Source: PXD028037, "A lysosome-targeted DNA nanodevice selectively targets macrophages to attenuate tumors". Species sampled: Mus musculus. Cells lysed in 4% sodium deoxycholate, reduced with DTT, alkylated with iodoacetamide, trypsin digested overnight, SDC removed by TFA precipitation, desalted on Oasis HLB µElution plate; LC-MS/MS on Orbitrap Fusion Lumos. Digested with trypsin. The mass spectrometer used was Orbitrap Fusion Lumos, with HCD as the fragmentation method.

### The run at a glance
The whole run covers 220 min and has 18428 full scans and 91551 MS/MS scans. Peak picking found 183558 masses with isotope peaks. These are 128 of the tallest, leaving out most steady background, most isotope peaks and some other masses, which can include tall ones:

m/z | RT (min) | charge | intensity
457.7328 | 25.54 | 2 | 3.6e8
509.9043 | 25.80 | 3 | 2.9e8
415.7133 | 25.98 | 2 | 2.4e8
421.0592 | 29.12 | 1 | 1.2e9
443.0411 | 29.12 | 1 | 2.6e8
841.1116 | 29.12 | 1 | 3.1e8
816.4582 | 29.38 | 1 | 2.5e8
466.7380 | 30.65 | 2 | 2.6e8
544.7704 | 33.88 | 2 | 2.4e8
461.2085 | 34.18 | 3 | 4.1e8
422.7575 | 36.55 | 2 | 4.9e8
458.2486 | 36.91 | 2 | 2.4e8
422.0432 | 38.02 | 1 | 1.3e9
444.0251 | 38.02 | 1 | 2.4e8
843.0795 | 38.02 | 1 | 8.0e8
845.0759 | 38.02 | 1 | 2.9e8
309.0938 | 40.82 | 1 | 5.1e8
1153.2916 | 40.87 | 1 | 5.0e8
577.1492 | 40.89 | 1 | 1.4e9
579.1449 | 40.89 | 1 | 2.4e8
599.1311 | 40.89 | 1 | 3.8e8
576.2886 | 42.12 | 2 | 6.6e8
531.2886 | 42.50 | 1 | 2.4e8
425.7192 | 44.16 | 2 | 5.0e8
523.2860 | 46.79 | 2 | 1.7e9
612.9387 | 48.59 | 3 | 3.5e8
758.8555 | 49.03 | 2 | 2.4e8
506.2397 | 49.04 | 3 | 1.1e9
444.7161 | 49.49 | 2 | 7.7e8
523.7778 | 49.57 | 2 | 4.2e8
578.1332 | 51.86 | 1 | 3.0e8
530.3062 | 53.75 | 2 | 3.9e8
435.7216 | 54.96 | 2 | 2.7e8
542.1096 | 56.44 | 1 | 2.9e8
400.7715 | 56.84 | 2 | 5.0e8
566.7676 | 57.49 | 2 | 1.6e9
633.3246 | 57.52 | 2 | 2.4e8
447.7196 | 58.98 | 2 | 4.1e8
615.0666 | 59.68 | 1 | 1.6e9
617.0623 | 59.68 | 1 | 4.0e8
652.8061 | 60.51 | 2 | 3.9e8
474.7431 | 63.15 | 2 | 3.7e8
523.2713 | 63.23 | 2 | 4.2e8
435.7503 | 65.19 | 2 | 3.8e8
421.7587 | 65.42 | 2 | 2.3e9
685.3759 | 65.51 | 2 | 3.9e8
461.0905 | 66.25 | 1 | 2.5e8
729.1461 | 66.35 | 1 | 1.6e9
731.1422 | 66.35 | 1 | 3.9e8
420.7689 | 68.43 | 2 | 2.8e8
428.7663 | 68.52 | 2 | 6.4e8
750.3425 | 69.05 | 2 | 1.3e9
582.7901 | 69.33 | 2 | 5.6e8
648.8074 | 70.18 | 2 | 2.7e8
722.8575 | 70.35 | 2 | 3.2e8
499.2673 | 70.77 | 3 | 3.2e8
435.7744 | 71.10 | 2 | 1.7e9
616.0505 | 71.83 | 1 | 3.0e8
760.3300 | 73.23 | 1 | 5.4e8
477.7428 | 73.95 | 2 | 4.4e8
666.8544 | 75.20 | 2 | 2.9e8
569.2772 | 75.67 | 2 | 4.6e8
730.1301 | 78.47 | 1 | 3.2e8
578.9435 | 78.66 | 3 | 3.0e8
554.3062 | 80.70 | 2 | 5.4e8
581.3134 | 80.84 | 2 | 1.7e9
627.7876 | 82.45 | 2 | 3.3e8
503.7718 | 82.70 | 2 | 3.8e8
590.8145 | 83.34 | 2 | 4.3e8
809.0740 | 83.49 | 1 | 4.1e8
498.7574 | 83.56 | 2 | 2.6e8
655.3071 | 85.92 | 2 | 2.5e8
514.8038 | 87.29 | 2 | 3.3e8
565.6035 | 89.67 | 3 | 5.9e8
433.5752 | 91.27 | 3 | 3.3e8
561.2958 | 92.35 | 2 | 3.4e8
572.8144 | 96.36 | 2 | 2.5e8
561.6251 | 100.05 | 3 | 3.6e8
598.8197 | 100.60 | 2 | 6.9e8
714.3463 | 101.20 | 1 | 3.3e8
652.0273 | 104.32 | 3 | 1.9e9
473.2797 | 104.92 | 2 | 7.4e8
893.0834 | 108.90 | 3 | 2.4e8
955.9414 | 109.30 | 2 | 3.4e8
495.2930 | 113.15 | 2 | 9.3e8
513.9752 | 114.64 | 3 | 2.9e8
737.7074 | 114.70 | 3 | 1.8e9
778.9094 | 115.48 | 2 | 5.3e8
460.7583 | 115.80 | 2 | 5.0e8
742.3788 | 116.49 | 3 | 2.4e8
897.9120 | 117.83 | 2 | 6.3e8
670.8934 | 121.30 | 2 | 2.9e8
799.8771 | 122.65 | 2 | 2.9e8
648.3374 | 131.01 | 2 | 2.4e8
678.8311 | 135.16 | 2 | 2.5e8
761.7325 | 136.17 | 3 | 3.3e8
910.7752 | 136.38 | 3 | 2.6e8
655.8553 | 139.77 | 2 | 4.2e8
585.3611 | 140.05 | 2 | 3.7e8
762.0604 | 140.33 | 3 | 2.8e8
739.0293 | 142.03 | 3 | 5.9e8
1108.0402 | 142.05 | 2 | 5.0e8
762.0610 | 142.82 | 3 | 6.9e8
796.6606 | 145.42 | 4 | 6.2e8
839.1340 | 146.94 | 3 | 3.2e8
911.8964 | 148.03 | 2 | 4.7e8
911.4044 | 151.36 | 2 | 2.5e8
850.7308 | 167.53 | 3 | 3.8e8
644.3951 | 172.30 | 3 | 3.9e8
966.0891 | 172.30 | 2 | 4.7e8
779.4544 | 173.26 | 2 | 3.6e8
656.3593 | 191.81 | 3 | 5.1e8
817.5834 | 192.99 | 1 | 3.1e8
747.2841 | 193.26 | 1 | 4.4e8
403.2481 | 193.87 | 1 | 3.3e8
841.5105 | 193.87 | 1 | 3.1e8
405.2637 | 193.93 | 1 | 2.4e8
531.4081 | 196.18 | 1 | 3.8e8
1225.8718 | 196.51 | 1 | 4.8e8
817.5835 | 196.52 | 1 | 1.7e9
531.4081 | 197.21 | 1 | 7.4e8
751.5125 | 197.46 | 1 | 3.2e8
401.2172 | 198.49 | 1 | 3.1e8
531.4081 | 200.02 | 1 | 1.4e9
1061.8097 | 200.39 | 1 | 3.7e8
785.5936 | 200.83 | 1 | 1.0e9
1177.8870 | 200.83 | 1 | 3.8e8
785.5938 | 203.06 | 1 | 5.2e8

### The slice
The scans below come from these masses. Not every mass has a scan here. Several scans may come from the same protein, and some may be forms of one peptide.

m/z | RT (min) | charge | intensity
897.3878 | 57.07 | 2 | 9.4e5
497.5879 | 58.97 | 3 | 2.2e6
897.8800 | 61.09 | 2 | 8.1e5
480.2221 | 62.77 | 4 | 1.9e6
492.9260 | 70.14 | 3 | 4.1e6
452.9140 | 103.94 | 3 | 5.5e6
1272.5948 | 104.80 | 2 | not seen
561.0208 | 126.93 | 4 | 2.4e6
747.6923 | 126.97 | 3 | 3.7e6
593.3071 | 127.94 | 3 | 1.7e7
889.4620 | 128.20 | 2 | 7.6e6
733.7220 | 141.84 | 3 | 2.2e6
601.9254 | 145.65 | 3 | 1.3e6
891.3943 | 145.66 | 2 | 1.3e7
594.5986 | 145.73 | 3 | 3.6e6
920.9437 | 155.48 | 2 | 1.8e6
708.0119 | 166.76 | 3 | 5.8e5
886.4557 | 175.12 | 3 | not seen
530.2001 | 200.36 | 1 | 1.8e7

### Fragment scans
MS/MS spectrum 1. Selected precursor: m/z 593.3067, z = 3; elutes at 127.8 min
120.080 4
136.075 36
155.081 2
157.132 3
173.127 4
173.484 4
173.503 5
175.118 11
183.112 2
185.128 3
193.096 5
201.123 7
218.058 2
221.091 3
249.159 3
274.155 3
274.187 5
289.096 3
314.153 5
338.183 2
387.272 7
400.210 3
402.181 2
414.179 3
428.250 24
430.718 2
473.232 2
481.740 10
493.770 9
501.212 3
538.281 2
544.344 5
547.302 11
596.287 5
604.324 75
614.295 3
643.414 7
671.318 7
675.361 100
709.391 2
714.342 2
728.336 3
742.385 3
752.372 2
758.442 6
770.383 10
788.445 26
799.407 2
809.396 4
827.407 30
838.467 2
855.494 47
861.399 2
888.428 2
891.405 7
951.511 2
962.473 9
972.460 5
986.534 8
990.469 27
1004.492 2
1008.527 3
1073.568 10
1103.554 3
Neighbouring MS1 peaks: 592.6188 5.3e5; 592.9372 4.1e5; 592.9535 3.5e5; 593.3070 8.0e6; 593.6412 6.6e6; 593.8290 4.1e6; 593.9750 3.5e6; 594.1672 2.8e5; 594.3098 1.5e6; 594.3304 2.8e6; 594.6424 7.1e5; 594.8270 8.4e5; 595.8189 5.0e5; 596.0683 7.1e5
Ion assignments:
175.12  y1 +R
274.19  y2 +V
387.27  y3 +L
547.30  y4 +C[+57.0215]
274.16  y4^2+
604.32  y5 +G
675.36  y6 +A
338.18  y6^2+
788.45  y7 +L
951.51  y8 +Y
1008.53  y9 +G
414.18  b3 +FEH
501.21  b4 +S
614.30  b5 +L
671.32  b6 +G
770.38  b7 +V
827.41  b8 +G
990.47  b9 +Y
1103.55  b10 +L
596.29  b5-H2O
752.37  b7-H2O
809.40  b8-H2O
972.46  b9-H2O
742.39  a7
799.41  a8
962.47  a9
157.13  internal LA-CO
173.13  internal SL-CO
183.11  internal SL-H2O
185.13  internal LA
193.10  internal GY-CO
201.12  internal SL
218.06  internal GC[+57.0215]
221.09  internal GY
289.10  internal AGC[+57.0215]
402.18  internal LAGC[+57.0215]
120.08  immonium F
136.08  immonium Y
Leading candidate: FEHSLGVGYLAGC[+57.0215]LVR, 99%
From: Deoxynucleoside triphosphate triphosphohydrolase SAMHD1 (Samhd1, Q60710)

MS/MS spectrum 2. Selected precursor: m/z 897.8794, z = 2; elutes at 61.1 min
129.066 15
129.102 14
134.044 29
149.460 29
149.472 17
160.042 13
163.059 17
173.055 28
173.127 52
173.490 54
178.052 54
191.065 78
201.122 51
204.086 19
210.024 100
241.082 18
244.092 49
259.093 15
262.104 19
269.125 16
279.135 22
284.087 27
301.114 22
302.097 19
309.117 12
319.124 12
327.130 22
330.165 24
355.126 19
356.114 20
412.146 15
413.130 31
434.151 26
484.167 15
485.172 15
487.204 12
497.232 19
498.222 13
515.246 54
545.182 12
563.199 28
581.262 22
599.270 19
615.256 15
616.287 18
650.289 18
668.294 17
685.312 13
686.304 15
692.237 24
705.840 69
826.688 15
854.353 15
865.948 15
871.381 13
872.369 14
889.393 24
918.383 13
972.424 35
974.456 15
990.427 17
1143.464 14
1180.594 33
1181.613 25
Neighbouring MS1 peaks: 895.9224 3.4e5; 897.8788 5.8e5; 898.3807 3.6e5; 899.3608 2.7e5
Ion assignments:
134.04  y1 +D
191.07  y2 +G
262.10  y3 +A
319.12  y4 +G
434.15  y5 +N[+0.9840]
563.20  y6 +E
692.24  y7 +E
201.12  b2 +TV
330.17  b3 +E
515.25  b5 +NA
616.29  b6 +T
889.39  b9 +SGE
990.43  b10 +T
173.06  y2-H2O
244.09  y3-H2O
301.11  y4-H2O
545.18  y6-H2O
497.23  b5-H2O
498.22  b5-NH3
599.27  b6-NH3
685.31  b7-H2O
686.30  b7-NH3
871.38  b9-H2O
872.37  b9-NH3
972.42  b10-H2O
173.13  a2
129.07  internal GA
241.08  internal EE-H2O
259.09  internal EE
284.09  internal EN[+0.9840]G-H2O
302.10  internal EN[+0.9840]G
487.20  internal LEEN[+0.9840]
Leading candidate: TVENATSGETLEEN[+0.9840]GAGD, 99%
From: Proliferation-associated protein 2G4 (Pa2g4, P50580)

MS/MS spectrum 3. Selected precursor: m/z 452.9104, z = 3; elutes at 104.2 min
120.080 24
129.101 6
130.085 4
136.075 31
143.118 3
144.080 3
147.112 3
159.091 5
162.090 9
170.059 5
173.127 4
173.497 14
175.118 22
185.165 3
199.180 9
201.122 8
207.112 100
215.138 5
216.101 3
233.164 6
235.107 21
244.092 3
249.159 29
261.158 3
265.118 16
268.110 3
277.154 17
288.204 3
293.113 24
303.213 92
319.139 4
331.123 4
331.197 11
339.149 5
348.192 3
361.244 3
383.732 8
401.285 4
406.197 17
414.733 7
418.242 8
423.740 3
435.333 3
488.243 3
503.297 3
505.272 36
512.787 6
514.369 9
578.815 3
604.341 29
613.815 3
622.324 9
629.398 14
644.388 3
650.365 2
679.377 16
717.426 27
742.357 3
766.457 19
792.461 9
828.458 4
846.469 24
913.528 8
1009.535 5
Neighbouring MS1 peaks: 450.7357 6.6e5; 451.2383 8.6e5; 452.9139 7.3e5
Ion assignments:
175.12  y1 +R
303.21  y2 +K
418.24  y3 +N[+0.9840]
505.27  y4 +S
604.34  y5 +V
717.43  y6 +I
846.47  y7 +E
423.74  y7^2+
1009.54  y8 +Y
235.11  b2 +SF
348.19  b3 +L
488.24  y4-NH3
828.46  y7-H2O
414.73  y7-H2O^2+
207.11  a2
233.16  internal FL-CO
249.16  internal LY-CO
261.16  internal FL
265.12  internal YE-CO
277.15  internal LY
293.11  internal YE
406.20  internal LYE
120.08  immonium F
136.08  immonium Y
Leading candidate: SFLYEIVSN[+0.9840]KR, 99%
From: Deoxynucleoside triphosphate triphosphohydrolase SAMHD1 (Samhd1, Q60710)

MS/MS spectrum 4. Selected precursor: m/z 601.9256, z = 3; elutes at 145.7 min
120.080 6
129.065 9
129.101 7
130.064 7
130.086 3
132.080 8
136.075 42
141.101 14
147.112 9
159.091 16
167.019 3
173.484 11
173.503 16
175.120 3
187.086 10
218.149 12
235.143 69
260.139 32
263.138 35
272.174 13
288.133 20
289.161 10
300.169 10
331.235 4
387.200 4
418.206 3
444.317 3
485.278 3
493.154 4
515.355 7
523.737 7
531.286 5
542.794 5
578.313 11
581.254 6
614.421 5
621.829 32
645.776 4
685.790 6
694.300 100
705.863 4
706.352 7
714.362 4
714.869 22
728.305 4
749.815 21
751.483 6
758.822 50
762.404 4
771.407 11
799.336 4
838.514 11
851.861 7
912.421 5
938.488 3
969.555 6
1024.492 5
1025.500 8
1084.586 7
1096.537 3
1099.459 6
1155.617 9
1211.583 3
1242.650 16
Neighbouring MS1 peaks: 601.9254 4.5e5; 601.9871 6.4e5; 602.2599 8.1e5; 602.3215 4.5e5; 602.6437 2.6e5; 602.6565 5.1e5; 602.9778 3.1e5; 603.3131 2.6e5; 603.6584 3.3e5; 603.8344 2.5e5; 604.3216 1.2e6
Ion assignments:
175.12  y1 +R
289.16  y2 +N
418.21  y3 +E
531.29  y4 +L
1024.49  y8
581.25  y9^2+ +D[+21.9819]
645.78  y10^2+ +E
694.30  y11^2+ +P
758.82  y12^2+ +E
851.86  y13^2+ +W
288.13  b2 +TW
685.79  y11-NH3^2+
749.82  y12-H2O^2+
260.14  a2
493.15  internal EPED[+21.9819]
120.08  immonium F
159.09  immonium W
Leading candidate: TWEPEDVC[+57.0215]SFLENR with a sodium ion in place of a proton (+21.982 Da) (unlocalised), 90%
From: Deoxynucleoside triphosphate triphosphohydrolase SAMHD1 (Samhd1, Q60710)

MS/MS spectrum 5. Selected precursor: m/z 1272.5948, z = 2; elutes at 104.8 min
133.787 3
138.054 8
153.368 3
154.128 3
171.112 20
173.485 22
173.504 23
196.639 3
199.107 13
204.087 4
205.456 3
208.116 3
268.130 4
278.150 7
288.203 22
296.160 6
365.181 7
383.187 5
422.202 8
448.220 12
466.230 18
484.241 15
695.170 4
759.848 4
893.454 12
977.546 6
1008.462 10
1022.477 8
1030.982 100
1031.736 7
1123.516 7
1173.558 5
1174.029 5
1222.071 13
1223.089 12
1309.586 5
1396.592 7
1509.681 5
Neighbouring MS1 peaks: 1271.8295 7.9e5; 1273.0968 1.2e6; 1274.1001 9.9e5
Ion assignments:
288.20  y2 +LR
893.45  y7
1008.46  y8 +D
1123.52  y9 +D
1309.59  y11 +AD
1396.59  y12 +S
1509.68  y13 +L
1030.98  y19^2+
1173.56  y22^2+ +PST
1222.07  y23^2+ +P
199.11  b2 +TP
296.16  b3 +P
383.19  b4 +S
484.24  b5 +T
1022.48  y19-NH3^2+
278.15  b3-H2O
365.18  b4-H2O
466.23  b5-H2O
171.11  a2
Leading candidate: TPPSTPPATANLSADDDFQNTDLR, 99%
From: Deoxynucleoside triphosphate triphosphohydrolase SAMHD1 (Samhd1, Q60710)

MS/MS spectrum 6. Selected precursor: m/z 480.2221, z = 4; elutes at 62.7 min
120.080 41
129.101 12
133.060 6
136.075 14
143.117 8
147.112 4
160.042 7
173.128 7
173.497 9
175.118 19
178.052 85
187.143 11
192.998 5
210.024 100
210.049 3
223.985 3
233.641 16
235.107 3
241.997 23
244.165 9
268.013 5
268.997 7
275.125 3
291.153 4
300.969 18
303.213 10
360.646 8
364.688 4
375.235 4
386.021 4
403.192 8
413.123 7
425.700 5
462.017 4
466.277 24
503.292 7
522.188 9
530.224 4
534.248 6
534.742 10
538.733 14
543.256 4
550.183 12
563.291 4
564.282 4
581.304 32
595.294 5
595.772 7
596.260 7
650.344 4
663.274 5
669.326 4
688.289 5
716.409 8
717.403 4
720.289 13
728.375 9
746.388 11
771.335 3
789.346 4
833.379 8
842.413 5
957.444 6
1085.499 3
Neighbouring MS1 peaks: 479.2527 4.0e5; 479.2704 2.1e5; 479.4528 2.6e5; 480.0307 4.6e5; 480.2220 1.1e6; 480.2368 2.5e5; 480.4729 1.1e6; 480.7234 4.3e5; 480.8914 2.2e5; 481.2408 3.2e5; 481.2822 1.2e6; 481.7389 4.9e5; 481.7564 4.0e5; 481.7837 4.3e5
Ion assignments:
175.12  y1 +R
303.21  y2 +K
466.28  y3 +Y
233.64  y3^2+
581.30  y4 +D
291.15  y4^2+
728.38  y5 +F
364.69  y5^2+
842.41  y6 +N
957.44  y7 +N[+0.9840]
1085.50  y8 +Q
543.26  y8^2+
413.12  b3 +DC[+57.0215]H
550.18  b4 +H
663.27  b5 +L
720.29  b6 +G
360.65  b6^2+
833.38  b7 +I
538.73  b9^2+ +QN[+0.9840]
563.29  y4-H2O
564.28  y4-NH3
534.25  y8-H2O^2+
534.74  y8-NH3^2+
530.22  b9-NH3^2+
522.19  a4
120.08  immonium F
136.08  immonium Y
Leading candidate: DC[+57.0215]HHLGIQN[+0.9840]NFDYKR, 98%
From: Deoxynucleoside triphosphate triphosphohydrolase SAMHD1 (Samhd1, Q60710)

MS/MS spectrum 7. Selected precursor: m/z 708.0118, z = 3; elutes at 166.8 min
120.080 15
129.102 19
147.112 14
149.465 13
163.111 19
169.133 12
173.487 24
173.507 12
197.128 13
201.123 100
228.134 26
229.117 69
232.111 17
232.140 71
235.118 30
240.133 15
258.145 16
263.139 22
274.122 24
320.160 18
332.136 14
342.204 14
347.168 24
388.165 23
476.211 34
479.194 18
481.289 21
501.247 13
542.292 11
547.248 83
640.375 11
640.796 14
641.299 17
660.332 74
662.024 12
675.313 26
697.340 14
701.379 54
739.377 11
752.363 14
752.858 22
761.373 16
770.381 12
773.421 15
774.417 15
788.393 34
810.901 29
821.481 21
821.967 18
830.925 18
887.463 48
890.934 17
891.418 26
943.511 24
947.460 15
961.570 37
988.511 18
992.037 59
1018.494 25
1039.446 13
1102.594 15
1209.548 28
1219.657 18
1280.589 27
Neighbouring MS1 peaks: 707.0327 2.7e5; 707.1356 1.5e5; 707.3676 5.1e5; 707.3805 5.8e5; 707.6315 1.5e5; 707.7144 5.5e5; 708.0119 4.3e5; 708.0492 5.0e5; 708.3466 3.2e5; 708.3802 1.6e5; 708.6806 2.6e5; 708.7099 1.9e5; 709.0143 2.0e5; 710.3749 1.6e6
Ion assignments:
263.14  y2 +PF
320.16  y3 +G
1039.45  y9
1209.55  y11 +GL
1280.59  y12 +A
640.80  y12^2+
697.34  y13^2+ +I
761.37  y14^2+ +Q
810.90  y15^2+ +V
947.46  y17^2+ +LC[+57.0215]
229.12  b2 +DI
342.20  b3 +L
752.36  y14-H2O^2+
752.86  y14-NH3^2+
201.12  a2
388.17  internal C[+57.0215]VQ
501.25  internal LC[+57.0215]VQ
120.08  immonium F
641.30  y12^2+ isotope
Leading candidate: DILC[+57.0215]VQIAGLC[+57.0215]HDLGHGPF, 99%
From: Deoxynucleoside triphosphate triphosphohydrolase SAMHD1 (Samhd1, Q60710)

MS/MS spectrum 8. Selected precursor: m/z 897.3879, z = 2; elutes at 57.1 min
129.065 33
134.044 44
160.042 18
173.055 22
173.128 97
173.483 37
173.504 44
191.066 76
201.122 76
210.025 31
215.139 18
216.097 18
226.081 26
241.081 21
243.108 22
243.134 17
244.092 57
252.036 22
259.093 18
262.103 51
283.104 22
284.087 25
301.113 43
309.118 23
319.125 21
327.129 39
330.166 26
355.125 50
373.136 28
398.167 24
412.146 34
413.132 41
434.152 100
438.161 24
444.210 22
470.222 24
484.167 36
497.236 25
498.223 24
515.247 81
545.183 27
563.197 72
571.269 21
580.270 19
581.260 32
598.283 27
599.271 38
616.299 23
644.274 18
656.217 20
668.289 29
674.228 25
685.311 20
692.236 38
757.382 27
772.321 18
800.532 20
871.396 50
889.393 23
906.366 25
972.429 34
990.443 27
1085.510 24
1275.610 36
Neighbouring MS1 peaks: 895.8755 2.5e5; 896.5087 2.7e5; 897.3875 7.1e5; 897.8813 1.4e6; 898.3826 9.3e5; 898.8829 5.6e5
Against scan 2, this peptide measures about 0.98 Da lighter. Shared peaks include that scan's b5, b6, b9, b10, y1, y2, y3 and y4.
Ion assignments:
134.04  y1 +D
191.07  y2 +G
262.10  y3 +A
319.13  y4 +G
201.12  b2 +TV
330.17  b3 +E
444.21  b4 +N
515.25  b5 +A
616.30  b6 +T
889.39  b9 +SGE
990.44  b10 +T
173.06  y2-H2O
244.09  y3-H2O
301.11  y4-H2O
545.18  y6-NH3
674.23  y7-NH3
497.24  b5-H2O
498.22  b5-NH3
598.28  b6-H2O
599.27  b6-NH3
685.31  b7-H2O
972.43  b10-H2O
1085.51  b11-H2O
173.13  a2
129.07  internal GA
215.14  internal TL
241.08  internal EE-H2O
243.11  internal NGA
243.13  internal LE
259.09  internal EE
355.13  internal EEN-H2O
373.14  internal EEN
Leading candidate: TVENATSGETLEENGAGD, 99%
From: Proliferation-associated protein 2G4 (Pa2g4, P50580)

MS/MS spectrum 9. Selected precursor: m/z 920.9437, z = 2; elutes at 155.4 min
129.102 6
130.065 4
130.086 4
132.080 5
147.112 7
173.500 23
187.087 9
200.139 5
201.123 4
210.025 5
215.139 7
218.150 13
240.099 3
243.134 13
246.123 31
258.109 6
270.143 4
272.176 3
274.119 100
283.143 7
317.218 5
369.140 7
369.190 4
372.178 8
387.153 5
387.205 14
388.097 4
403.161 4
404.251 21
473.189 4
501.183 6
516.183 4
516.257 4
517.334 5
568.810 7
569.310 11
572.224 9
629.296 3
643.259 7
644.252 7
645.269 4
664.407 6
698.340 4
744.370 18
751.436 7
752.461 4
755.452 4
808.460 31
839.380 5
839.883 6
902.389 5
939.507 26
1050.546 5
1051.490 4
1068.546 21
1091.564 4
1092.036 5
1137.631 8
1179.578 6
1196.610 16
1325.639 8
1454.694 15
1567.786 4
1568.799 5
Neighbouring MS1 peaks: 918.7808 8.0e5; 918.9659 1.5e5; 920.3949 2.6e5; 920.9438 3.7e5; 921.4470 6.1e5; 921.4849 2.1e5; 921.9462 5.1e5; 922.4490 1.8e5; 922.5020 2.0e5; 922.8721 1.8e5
Ion assignments:
147.11  y1 +K
218.15  y2 +A
317.22  y3 +V
404.25  y4 +S
517.33  y5 +L
664.41  y6 +F
751.44  y7 +S
808.46  y8 +G
939.51  y9 +M
1068.55  y10 +E
1196.61  y11 +Q
1325.64  y12 +E
1454.69  y13 +E
1567.79  y14 +I
274.12  b2 +SW
387.21  b3 +I
902.39  b7
129.10  y1-H2O
130.09  y1-NH3
200.14  y2-H2O
201.12  y2-NH3
1050.55  y10-H2O
1179.58  y11-NH3
369.19  b3-H2O
246.12  a2
215.14  internal IE-CO
240.10  internal EQ-H2O
243.13  internal IE
258.11  internal EQ
369.14  internal EEQ-H2O
372.18  internal IEE
387.15  internal EEQ
1568.80  y14 isotope
Leading candidate: SWIEEQEMGSFLSVAK, 99%
From: Cytosol aminopeptidase (Lap3, Q9CPY7)

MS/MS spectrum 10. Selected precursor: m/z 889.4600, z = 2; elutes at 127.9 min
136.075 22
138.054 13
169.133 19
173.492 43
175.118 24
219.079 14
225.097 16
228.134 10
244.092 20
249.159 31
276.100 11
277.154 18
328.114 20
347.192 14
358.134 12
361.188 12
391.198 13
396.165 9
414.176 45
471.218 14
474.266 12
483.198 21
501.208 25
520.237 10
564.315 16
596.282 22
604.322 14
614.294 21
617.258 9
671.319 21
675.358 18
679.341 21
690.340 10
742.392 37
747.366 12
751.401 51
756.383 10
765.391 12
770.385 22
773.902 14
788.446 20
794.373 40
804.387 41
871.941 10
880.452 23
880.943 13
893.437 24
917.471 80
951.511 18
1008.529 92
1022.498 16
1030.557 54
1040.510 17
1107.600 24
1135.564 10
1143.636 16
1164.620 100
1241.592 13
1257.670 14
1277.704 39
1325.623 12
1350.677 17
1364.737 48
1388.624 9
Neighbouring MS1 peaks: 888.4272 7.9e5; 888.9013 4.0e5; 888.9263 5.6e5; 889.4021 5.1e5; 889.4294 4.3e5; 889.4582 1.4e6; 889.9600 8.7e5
Same neutral mass as scan 1, in a different charge state and at about the same time. Shared peaks include that scan's b6, b7, y1, y5, y6, y7, y8 and y9.
Ion assignments:
175.12  y1 +R
604.32  y5
675.36  y6 +A
788.45  y7 +L
951.51  y8 +Y
1008.53  y9 +G
1107.60  y10 +V
1164.62  y11 +G
1277.70  y12 +L
1364.74  y13 +S
751.40  y14^2+ +H
414.18  b3 +FEH
501.21  b4 +S
614.29  b5 +L
671.32  b6 +G
770.39  b7 +V
742.39  y14-H2O^2+
396.17  b3-H2O
483.20  b4-H2O
596.28  b5-H2O
880.45  prec-H2O^2+
880.94  prec-NH3^2+
225.10  internal HS
136.08  immonium Y
Leading candidate: FEHSLGVGYLAGC[+57.0215]LVR, 99%
From: Deoxynucleoside triphosphate triphosphohydrolase SAMHD1 (Samhd1, Q60710)
Looks chimeric with: YINENLIINTDELGR, 2+, precursor 888.96. Ions: b2 277.15, b3 391.20, y4 474.27, b4 520.24, y6 690.34, b6 747.37, y7 804.39, y8 917.47, y9 1030.56, y10 1143.64

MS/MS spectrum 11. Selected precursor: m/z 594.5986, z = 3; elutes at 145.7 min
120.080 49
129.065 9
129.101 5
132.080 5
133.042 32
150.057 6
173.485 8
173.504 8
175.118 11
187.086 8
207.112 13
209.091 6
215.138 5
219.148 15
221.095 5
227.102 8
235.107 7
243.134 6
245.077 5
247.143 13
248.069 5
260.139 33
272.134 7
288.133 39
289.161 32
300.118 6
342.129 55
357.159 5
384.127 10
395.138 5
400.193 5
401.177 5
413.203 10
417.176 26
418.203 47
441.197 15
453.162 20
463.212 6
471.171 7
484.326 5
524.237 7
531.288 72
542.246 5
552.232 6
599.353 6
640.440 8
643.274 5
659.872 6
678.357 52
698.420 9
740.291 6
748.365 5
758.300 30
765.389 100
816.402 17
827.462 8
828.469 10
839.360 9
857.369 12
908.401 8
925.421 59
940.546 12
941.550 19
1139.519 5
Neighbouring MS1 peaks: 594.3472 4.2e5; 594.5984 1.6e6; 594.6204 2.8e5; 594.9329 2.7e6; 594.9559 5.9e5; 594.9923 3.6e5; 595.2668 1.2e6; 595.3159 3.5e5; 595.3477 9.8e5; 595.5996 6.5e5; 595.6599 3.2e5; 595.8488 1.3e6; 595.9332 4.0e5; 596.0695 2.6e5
Against scan 4, the neutral mass is about 21.98 Da lighter. Shared peaks include that scan's b2, y1, y2, y3 and y4.
Ion assignments:
175.12  y1 +R
289.16  y2 +N
418.20  y3 +E
531.29  y4 +L
678.36  y5 +F
765.39  y6 +S
925.42  y7 +C[+57.0215]
463.21  y7^2+
1139.52  y9 +DV
288.13  b2 +TW
417.18  b3 +E
643.27  b5 +PE
758.30  b6 +D
857.37  b7 +V
272.13  y2-NH3
400.19  y3-H2O
401.18  y3-NH3
748.37  y6-NH3
908.40  y7-NH3
740.29  b6-H2O
839.36  b7-H2O
260.14  a2
207.11  internal SF-CO
209.09  internal EP-H2O
215.14  internal LE-CO
227.10  internal EP
235.11  internal SF
243.13  internal LE
245.08  internal ED
248.07  internal C[+57.0215]S
342.13  internal PED
395.14  internal C[+57.0215]SF
441.20  internal PEDV
471.17  internal EPED
120.08  immonium F
133.04  immonium C(cam)
Leading candidate: TWEPEDVC[+57.0215]SFLENR, 99%
From: Deoxynucleoside triphosphate triphosphohydrolase SAMHD1 (Samhd1, Q60710)

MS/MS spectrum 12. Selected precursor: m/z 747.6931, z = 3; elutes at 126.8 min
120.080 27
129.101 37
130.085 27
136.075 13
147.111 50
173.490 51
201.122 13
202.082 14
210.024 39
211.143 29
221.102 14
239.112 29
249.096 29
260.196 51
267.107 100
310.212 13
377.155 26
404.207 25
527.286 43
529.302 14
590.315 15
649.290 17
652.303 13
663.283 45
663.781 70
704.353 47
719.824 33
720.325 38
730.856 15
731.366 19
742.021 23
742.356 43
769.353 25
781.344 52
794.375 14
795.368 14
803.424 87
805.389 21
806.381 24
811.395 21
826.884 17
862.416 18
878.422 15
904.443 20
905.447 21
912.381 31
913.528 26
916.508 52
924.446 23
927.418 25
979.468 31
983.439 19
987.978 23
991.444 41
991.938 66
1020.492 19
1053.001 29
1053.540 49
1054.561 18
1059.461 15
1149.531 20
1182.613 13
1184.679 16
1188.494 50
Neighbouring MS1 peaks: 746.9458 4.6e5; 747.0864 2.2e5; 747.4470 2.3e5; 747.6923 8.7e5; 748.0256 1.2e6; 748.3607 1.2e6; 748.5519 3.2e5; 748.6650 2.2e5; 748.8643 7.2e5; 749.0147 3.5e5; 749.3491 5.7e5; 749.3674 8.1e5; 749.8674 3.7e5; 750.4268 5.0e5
Ion assignments:
147.11  y1 +K
260.20  y2 +L
590.32  y5 +SNE
704.35  y6 +N
803.42  y7 +V
916.51  y8 +L
527.29  y9^2+ +H
1182.61  y10 +E
730.86  y12^2+ +MF
987.98  y17^2+
267.11  b2 +HE
652.30  b6
781.34  b7 +E
912.38  b8 +M
1059.46  b9 +F
1188.49  b10 +E
663.28  b11^2+ +H
719.82  b12^2+ +L
769.35  b13^2+ +V
991.44  b17^2+
129.10  y1-H2O
130.09  y1-NH3
979.47  y17-NH3^2+
249.10  b2-H2O
377.16  b3-H2O
239.11  a2
742.02  prec-NH3^3+
201.12  internal SI
202.08  internal NS
120.08  immonium F
663.78  b11^2+ isotope
720.33  b12^2+ isotope
742.36  prec-NH3^3+ isotope
991.94  b17^2+ isotope
Leading candidate: HEQGSIEMFEHLVNSNELK, 99%
From: Deoxynucleoside triphosphate triphosphohydrolase SAMHD1 (Samhd1, Q60710)

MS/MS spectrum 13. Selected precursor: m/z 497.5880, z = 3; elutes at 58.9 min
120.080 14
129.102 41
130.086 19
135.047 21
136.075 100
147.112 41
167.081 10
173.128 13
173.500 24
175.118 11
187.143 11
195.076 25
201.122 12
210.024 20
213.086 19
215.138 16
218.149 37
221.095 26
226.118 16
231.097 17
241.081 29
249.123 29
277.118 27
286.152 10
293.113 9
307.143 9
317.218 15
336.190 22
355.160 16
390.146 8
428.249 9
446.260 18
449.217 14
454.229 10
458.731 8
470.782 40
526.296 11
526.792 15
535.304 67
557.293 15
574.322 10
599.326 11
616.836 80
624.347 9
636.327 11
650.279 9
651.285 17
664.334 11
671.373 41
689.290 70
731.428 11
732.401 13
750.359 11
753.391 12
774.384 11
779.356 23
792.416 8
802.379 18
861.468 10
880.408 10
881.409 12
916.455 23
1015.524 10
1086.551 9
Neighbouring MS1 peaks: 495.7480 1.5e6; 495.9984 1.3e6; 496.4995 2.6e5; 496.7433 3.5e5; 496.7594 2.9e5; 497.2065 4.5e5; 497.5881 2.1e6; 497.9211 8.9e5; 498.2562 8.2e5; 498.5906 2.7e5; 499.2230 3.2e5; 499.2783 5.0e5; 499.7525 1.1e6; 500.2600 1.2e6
Ion assignments:
147.11  y1 +K
218.15  y2 +A
317.22  y3 +V
446.26  y4 +E
574.32  y5 +Q
671.37  y6 +P
336.19  y6^2+
470.78  y8^2+ +RL
535.30  y9^2+ +E
616.84  y10^2+ +Y
129.10  y1-H2O
130.09  y1-NH3
201.12  y2-NH3
428.25  y4-H2O
557.29  y5-NH3
526.30  y9-H2O^2+
526.79  y9-NH3^2+
241.08  b2-H2O
689.29  b5-H2O
802.38  b6-H2O
231.10  a2
226.12  internal PQ
286.15  internal ER
293.11  internal EY
355.16  internal PQE
449.22  internal YER
454.23  internal PQEV
136.08  immonium Y
Leading candidate: EEYERLPQEVAK, 99%
From: Deoxynucleoside triphosphate triphosphohydrolase SAMHD1 (Samhd1, Q60710)

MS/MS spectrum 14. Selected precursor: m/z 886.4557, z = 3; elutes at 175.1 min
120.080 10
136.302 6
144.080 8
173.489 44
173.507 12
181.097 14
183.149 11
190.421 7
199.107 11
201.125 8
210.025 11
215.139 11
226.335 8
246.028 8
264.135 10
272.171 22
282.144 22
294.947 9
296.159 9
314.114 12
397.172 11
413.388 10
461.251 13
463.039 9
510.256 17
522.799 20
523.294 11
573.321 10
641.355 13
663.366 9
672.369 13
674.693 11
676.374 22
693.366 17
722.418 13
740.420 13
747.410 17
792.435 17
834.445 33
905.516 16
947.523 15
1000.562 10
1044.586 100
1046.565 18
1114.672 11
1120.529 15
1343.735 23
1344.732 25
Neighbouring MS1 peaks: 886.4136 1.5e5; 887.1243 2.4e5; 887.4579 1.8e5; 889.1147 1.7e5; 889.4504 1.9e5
Ion assignments:
272.17  y2 +PR
676.37  y5 +YQI
747.41  y6 +A
834.45  y7 +S
947.52  y8 +L
1044.59  y9 +P
522.80  y9^2+
573.32  y10^2+ +T
1343.74  y12 +PT
672.37  y12^2+
641.36  b6
740.42  b7 +V
663.37  y12-H2O^2+
282.14  b3-H2O
397.17  b4-H2O
510.26  b5-H2O
722.42  b7-H2O
215.14  a2
181.10  internal PT-H2O
199.11  internal PT
201.13  internal LS
1344.73  y12 isotope
Leading candidate: ELGDLLVDNMDVPTTPLSAYQIPR, 90%
From: GRB2-associated-binding protein 2 (Gab2, Q9Z1S8)

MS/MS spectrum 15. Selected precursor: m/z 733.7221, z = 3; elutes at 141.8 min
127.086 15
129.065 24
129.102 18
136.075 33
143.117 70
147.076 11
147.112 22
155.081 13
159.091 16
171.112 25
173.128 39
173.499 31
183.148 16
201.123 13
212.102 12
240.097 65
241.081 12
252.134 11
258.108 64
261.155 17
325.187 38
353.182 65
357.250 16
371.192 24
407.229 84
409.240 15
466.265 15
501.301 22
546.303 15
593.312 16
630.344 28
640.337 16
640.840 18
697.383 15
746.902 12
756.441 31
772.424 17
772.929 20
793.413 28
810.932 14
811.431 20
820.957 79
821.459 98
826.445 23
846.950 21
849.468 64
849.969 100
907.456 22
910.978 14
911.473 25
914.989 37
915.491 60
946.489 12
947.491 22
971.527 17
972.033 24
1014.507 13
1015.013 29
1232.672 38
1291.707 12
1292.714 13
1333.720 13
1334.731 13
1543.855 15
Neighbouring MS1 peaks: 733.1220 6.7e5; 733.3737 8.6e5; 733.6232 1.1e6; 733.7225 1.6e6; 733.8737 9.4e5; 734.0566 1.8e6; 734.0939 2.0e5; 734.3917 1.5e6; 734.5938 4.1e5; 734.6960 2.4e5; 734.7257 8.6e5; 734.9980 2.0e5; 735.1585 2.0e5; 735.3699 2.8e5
Ion assignments:
147.11  y1 +K
407.23  y3 +PY
593.31  y4 +W
793.41  y6 +SL
1232.67  y10
1333.72  y11 +T
1543.86  y13 +PI
772.42  y13^2+
820.96  y14^2+ +P
849.47  y15^2+ +G
914.99  y16^2+ +M
971.53  y17^2+ +I
258.11  b2 +EQ
371.19  b3 +I
1291.71  b12
129.10  y1-H2O
147.08  y2-NH3^2+
240.10  b2-H2O
241.08  b2-NH3
353.18  b3-H2O
127.09  internal GP-CO
155.08  internal GP
173.13  internal SL-CO
201.12  internal SL
252.13  internal GPP
136.08  immonium Y
159.09  immonium W
772.93  y13^2+ isotope
821.46  y14^2+ isotope
849.97  y15^2+ isotope
915.49  y16^2+ isotope
972.03  y17^2+ isotope
1292.71  b12 isotope
1334.73  y11 isotope
Leading candidate: EQIMGPPITPVKDSLWPYK, 99%
From: Deoxynucleoside triphosphate triphosphohydrolase SAMHD1 (Samhd1, Q60710)

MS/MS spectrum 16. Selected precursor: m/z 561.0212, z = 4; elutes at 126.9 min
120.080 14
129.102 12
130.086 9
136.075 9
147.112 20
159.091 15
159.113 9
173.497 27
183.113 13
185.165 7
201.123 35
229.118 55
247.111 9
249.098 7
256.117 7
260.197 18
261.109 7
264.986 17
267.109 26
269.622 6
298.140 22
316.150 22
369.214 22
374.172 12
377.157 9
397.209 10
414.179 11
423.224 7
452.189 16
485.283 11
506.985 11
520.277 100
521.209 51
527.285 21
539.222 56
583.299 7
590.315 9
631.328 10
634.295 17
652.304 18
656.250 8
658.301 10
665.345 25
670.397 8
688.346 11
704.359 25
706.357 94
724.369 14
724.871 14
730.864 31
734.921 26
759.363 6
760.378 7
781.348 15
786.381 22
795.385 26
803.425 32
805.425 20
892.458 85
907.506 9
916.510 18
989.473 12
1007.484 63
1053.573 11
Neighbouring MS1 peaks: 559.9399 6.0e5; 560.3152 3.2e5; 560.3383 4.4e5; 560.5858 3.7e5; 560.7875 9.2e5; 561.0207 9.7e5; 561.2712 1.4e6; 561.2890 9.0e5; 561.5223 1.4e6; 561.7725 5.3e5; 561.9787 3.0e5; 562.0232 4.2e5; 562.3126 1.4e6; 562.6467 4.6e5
Same neutral mass as scan 12, at another charge and at about the same time. Shared peaks include that scan's y1, y2, y5, y6, y7, y8, y9^2+ and y12^2+.
Ion assignments:
147.11  y1 +K
260.20  y2 +L
590.32  y5 +SNE
704.36  y6 +N
803.43  y7 +V
916.51  y8 +L
1053.57  y9 +H
527.29  y9^2+
665.35  y11^2+ +FE
730.86  y12^2+ +M
795.39  y13^2+ +E
267.11  b2 +HE
452.19  b4 +QG
539.22  b5 +S
652.30  b6 +I
781.35  b7 +E
129.10  y1-H2O
130.09  y1-NH3
583.30  y10-NH3^2+
786.38  y13-H2O^2+
249.10  b2-H2O
377.16  b3-H2O
521.21  b5-H2O
261.11  b5-H2O^2+
634.30  b6-H2O
374.17  internal IEM
414.18  internal FEH
120.08  immonium F
Leading candidate: HEQGSIEMFEHLVNSNELK, 99%
From: Deoxynucleoside triphosphate triphosphohydrolase SAMHD1 (Samhd1, Q60710)
Looks chimeric with: IDSVWPFEK, 2+, precursor 560.79. Ions: b2 229.12, b3 316.15, y3 423.22, y4 520.28, y5 706.36, y6 805.43, y7 892.46, y8 1007.48

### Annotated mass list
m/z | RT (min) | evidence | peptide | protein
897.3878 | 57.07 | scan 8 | TVENATSGETLEENGAGD | Pa2g4
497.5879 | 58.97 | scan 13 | EEYERLPQEVAK | Samhd1
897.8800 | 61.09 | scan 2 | TVENATSGETLEEN[+0.9840]GAGD | Pa2g4
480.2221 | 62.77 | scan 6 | DC[+57.0215]HHLGIQN[+0.9840]NFDYKR | Samhd1
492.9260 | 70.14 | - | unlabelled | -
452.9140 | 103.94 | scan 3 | SFLYEIVSN[+0.9840]KR | Samhd1
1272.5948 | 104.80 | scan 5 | TPPSTPPATANLSADDDFQNTDLR | Samhd1
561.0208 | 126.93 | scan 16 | HEQGSIEMFEHLVNSNELK | Samhd1
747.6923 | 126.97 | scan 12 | HEQGSIEMFEHLVNSNELK | Samhd1
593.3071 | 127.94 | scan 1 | FEHSLGVGYLAGC[+57.0215]LVR | Samhd1
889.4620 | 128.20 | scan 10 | FEHSLGVGYLAGC[+57.0215]LVR | Samhd1
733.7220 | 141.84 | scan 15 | EQIMGPPITPVKDSLWPYK | Samhd1
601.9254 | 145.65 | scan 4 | TWEPEDVC[+57.0215]SFLENR with a sodium ion in place of a proton (+21.982 Da) (unlocalised) | Samhd1
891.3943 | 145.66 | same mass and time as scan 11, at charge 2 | TWEPEDVC[+57.0215]SFLENR | Samhd1
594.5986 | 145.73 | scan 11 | TWEPEDVC[+57.0215]SFLENR | Samhd1
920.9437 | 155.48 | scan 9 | SWIEEQEMGSFLSVAK | Lap3
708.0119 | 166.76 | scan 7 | DILC[+57.0215]VQIAGLC[+57.0215]HDLGHGPF | Samhd1
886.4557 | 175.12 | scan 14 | ELGDLLVDNMDVPTTPLSAYQIPR | Gab2
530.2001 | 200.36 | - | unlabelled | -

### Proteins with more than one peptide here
- Scans 1, 3, 4, 5, 6, 7, 10, 11, 12, 13, 15 and 16: 9 peptides of Deoxynucleoside triphosphate triphosphohydrolase SAMHD1 (Samhd1, Q60710). These scans cover residues 52-89, 197-212, 227-245, 265-283, 302-320, 327-337, 351-365 and 513-524 of its 658 residues.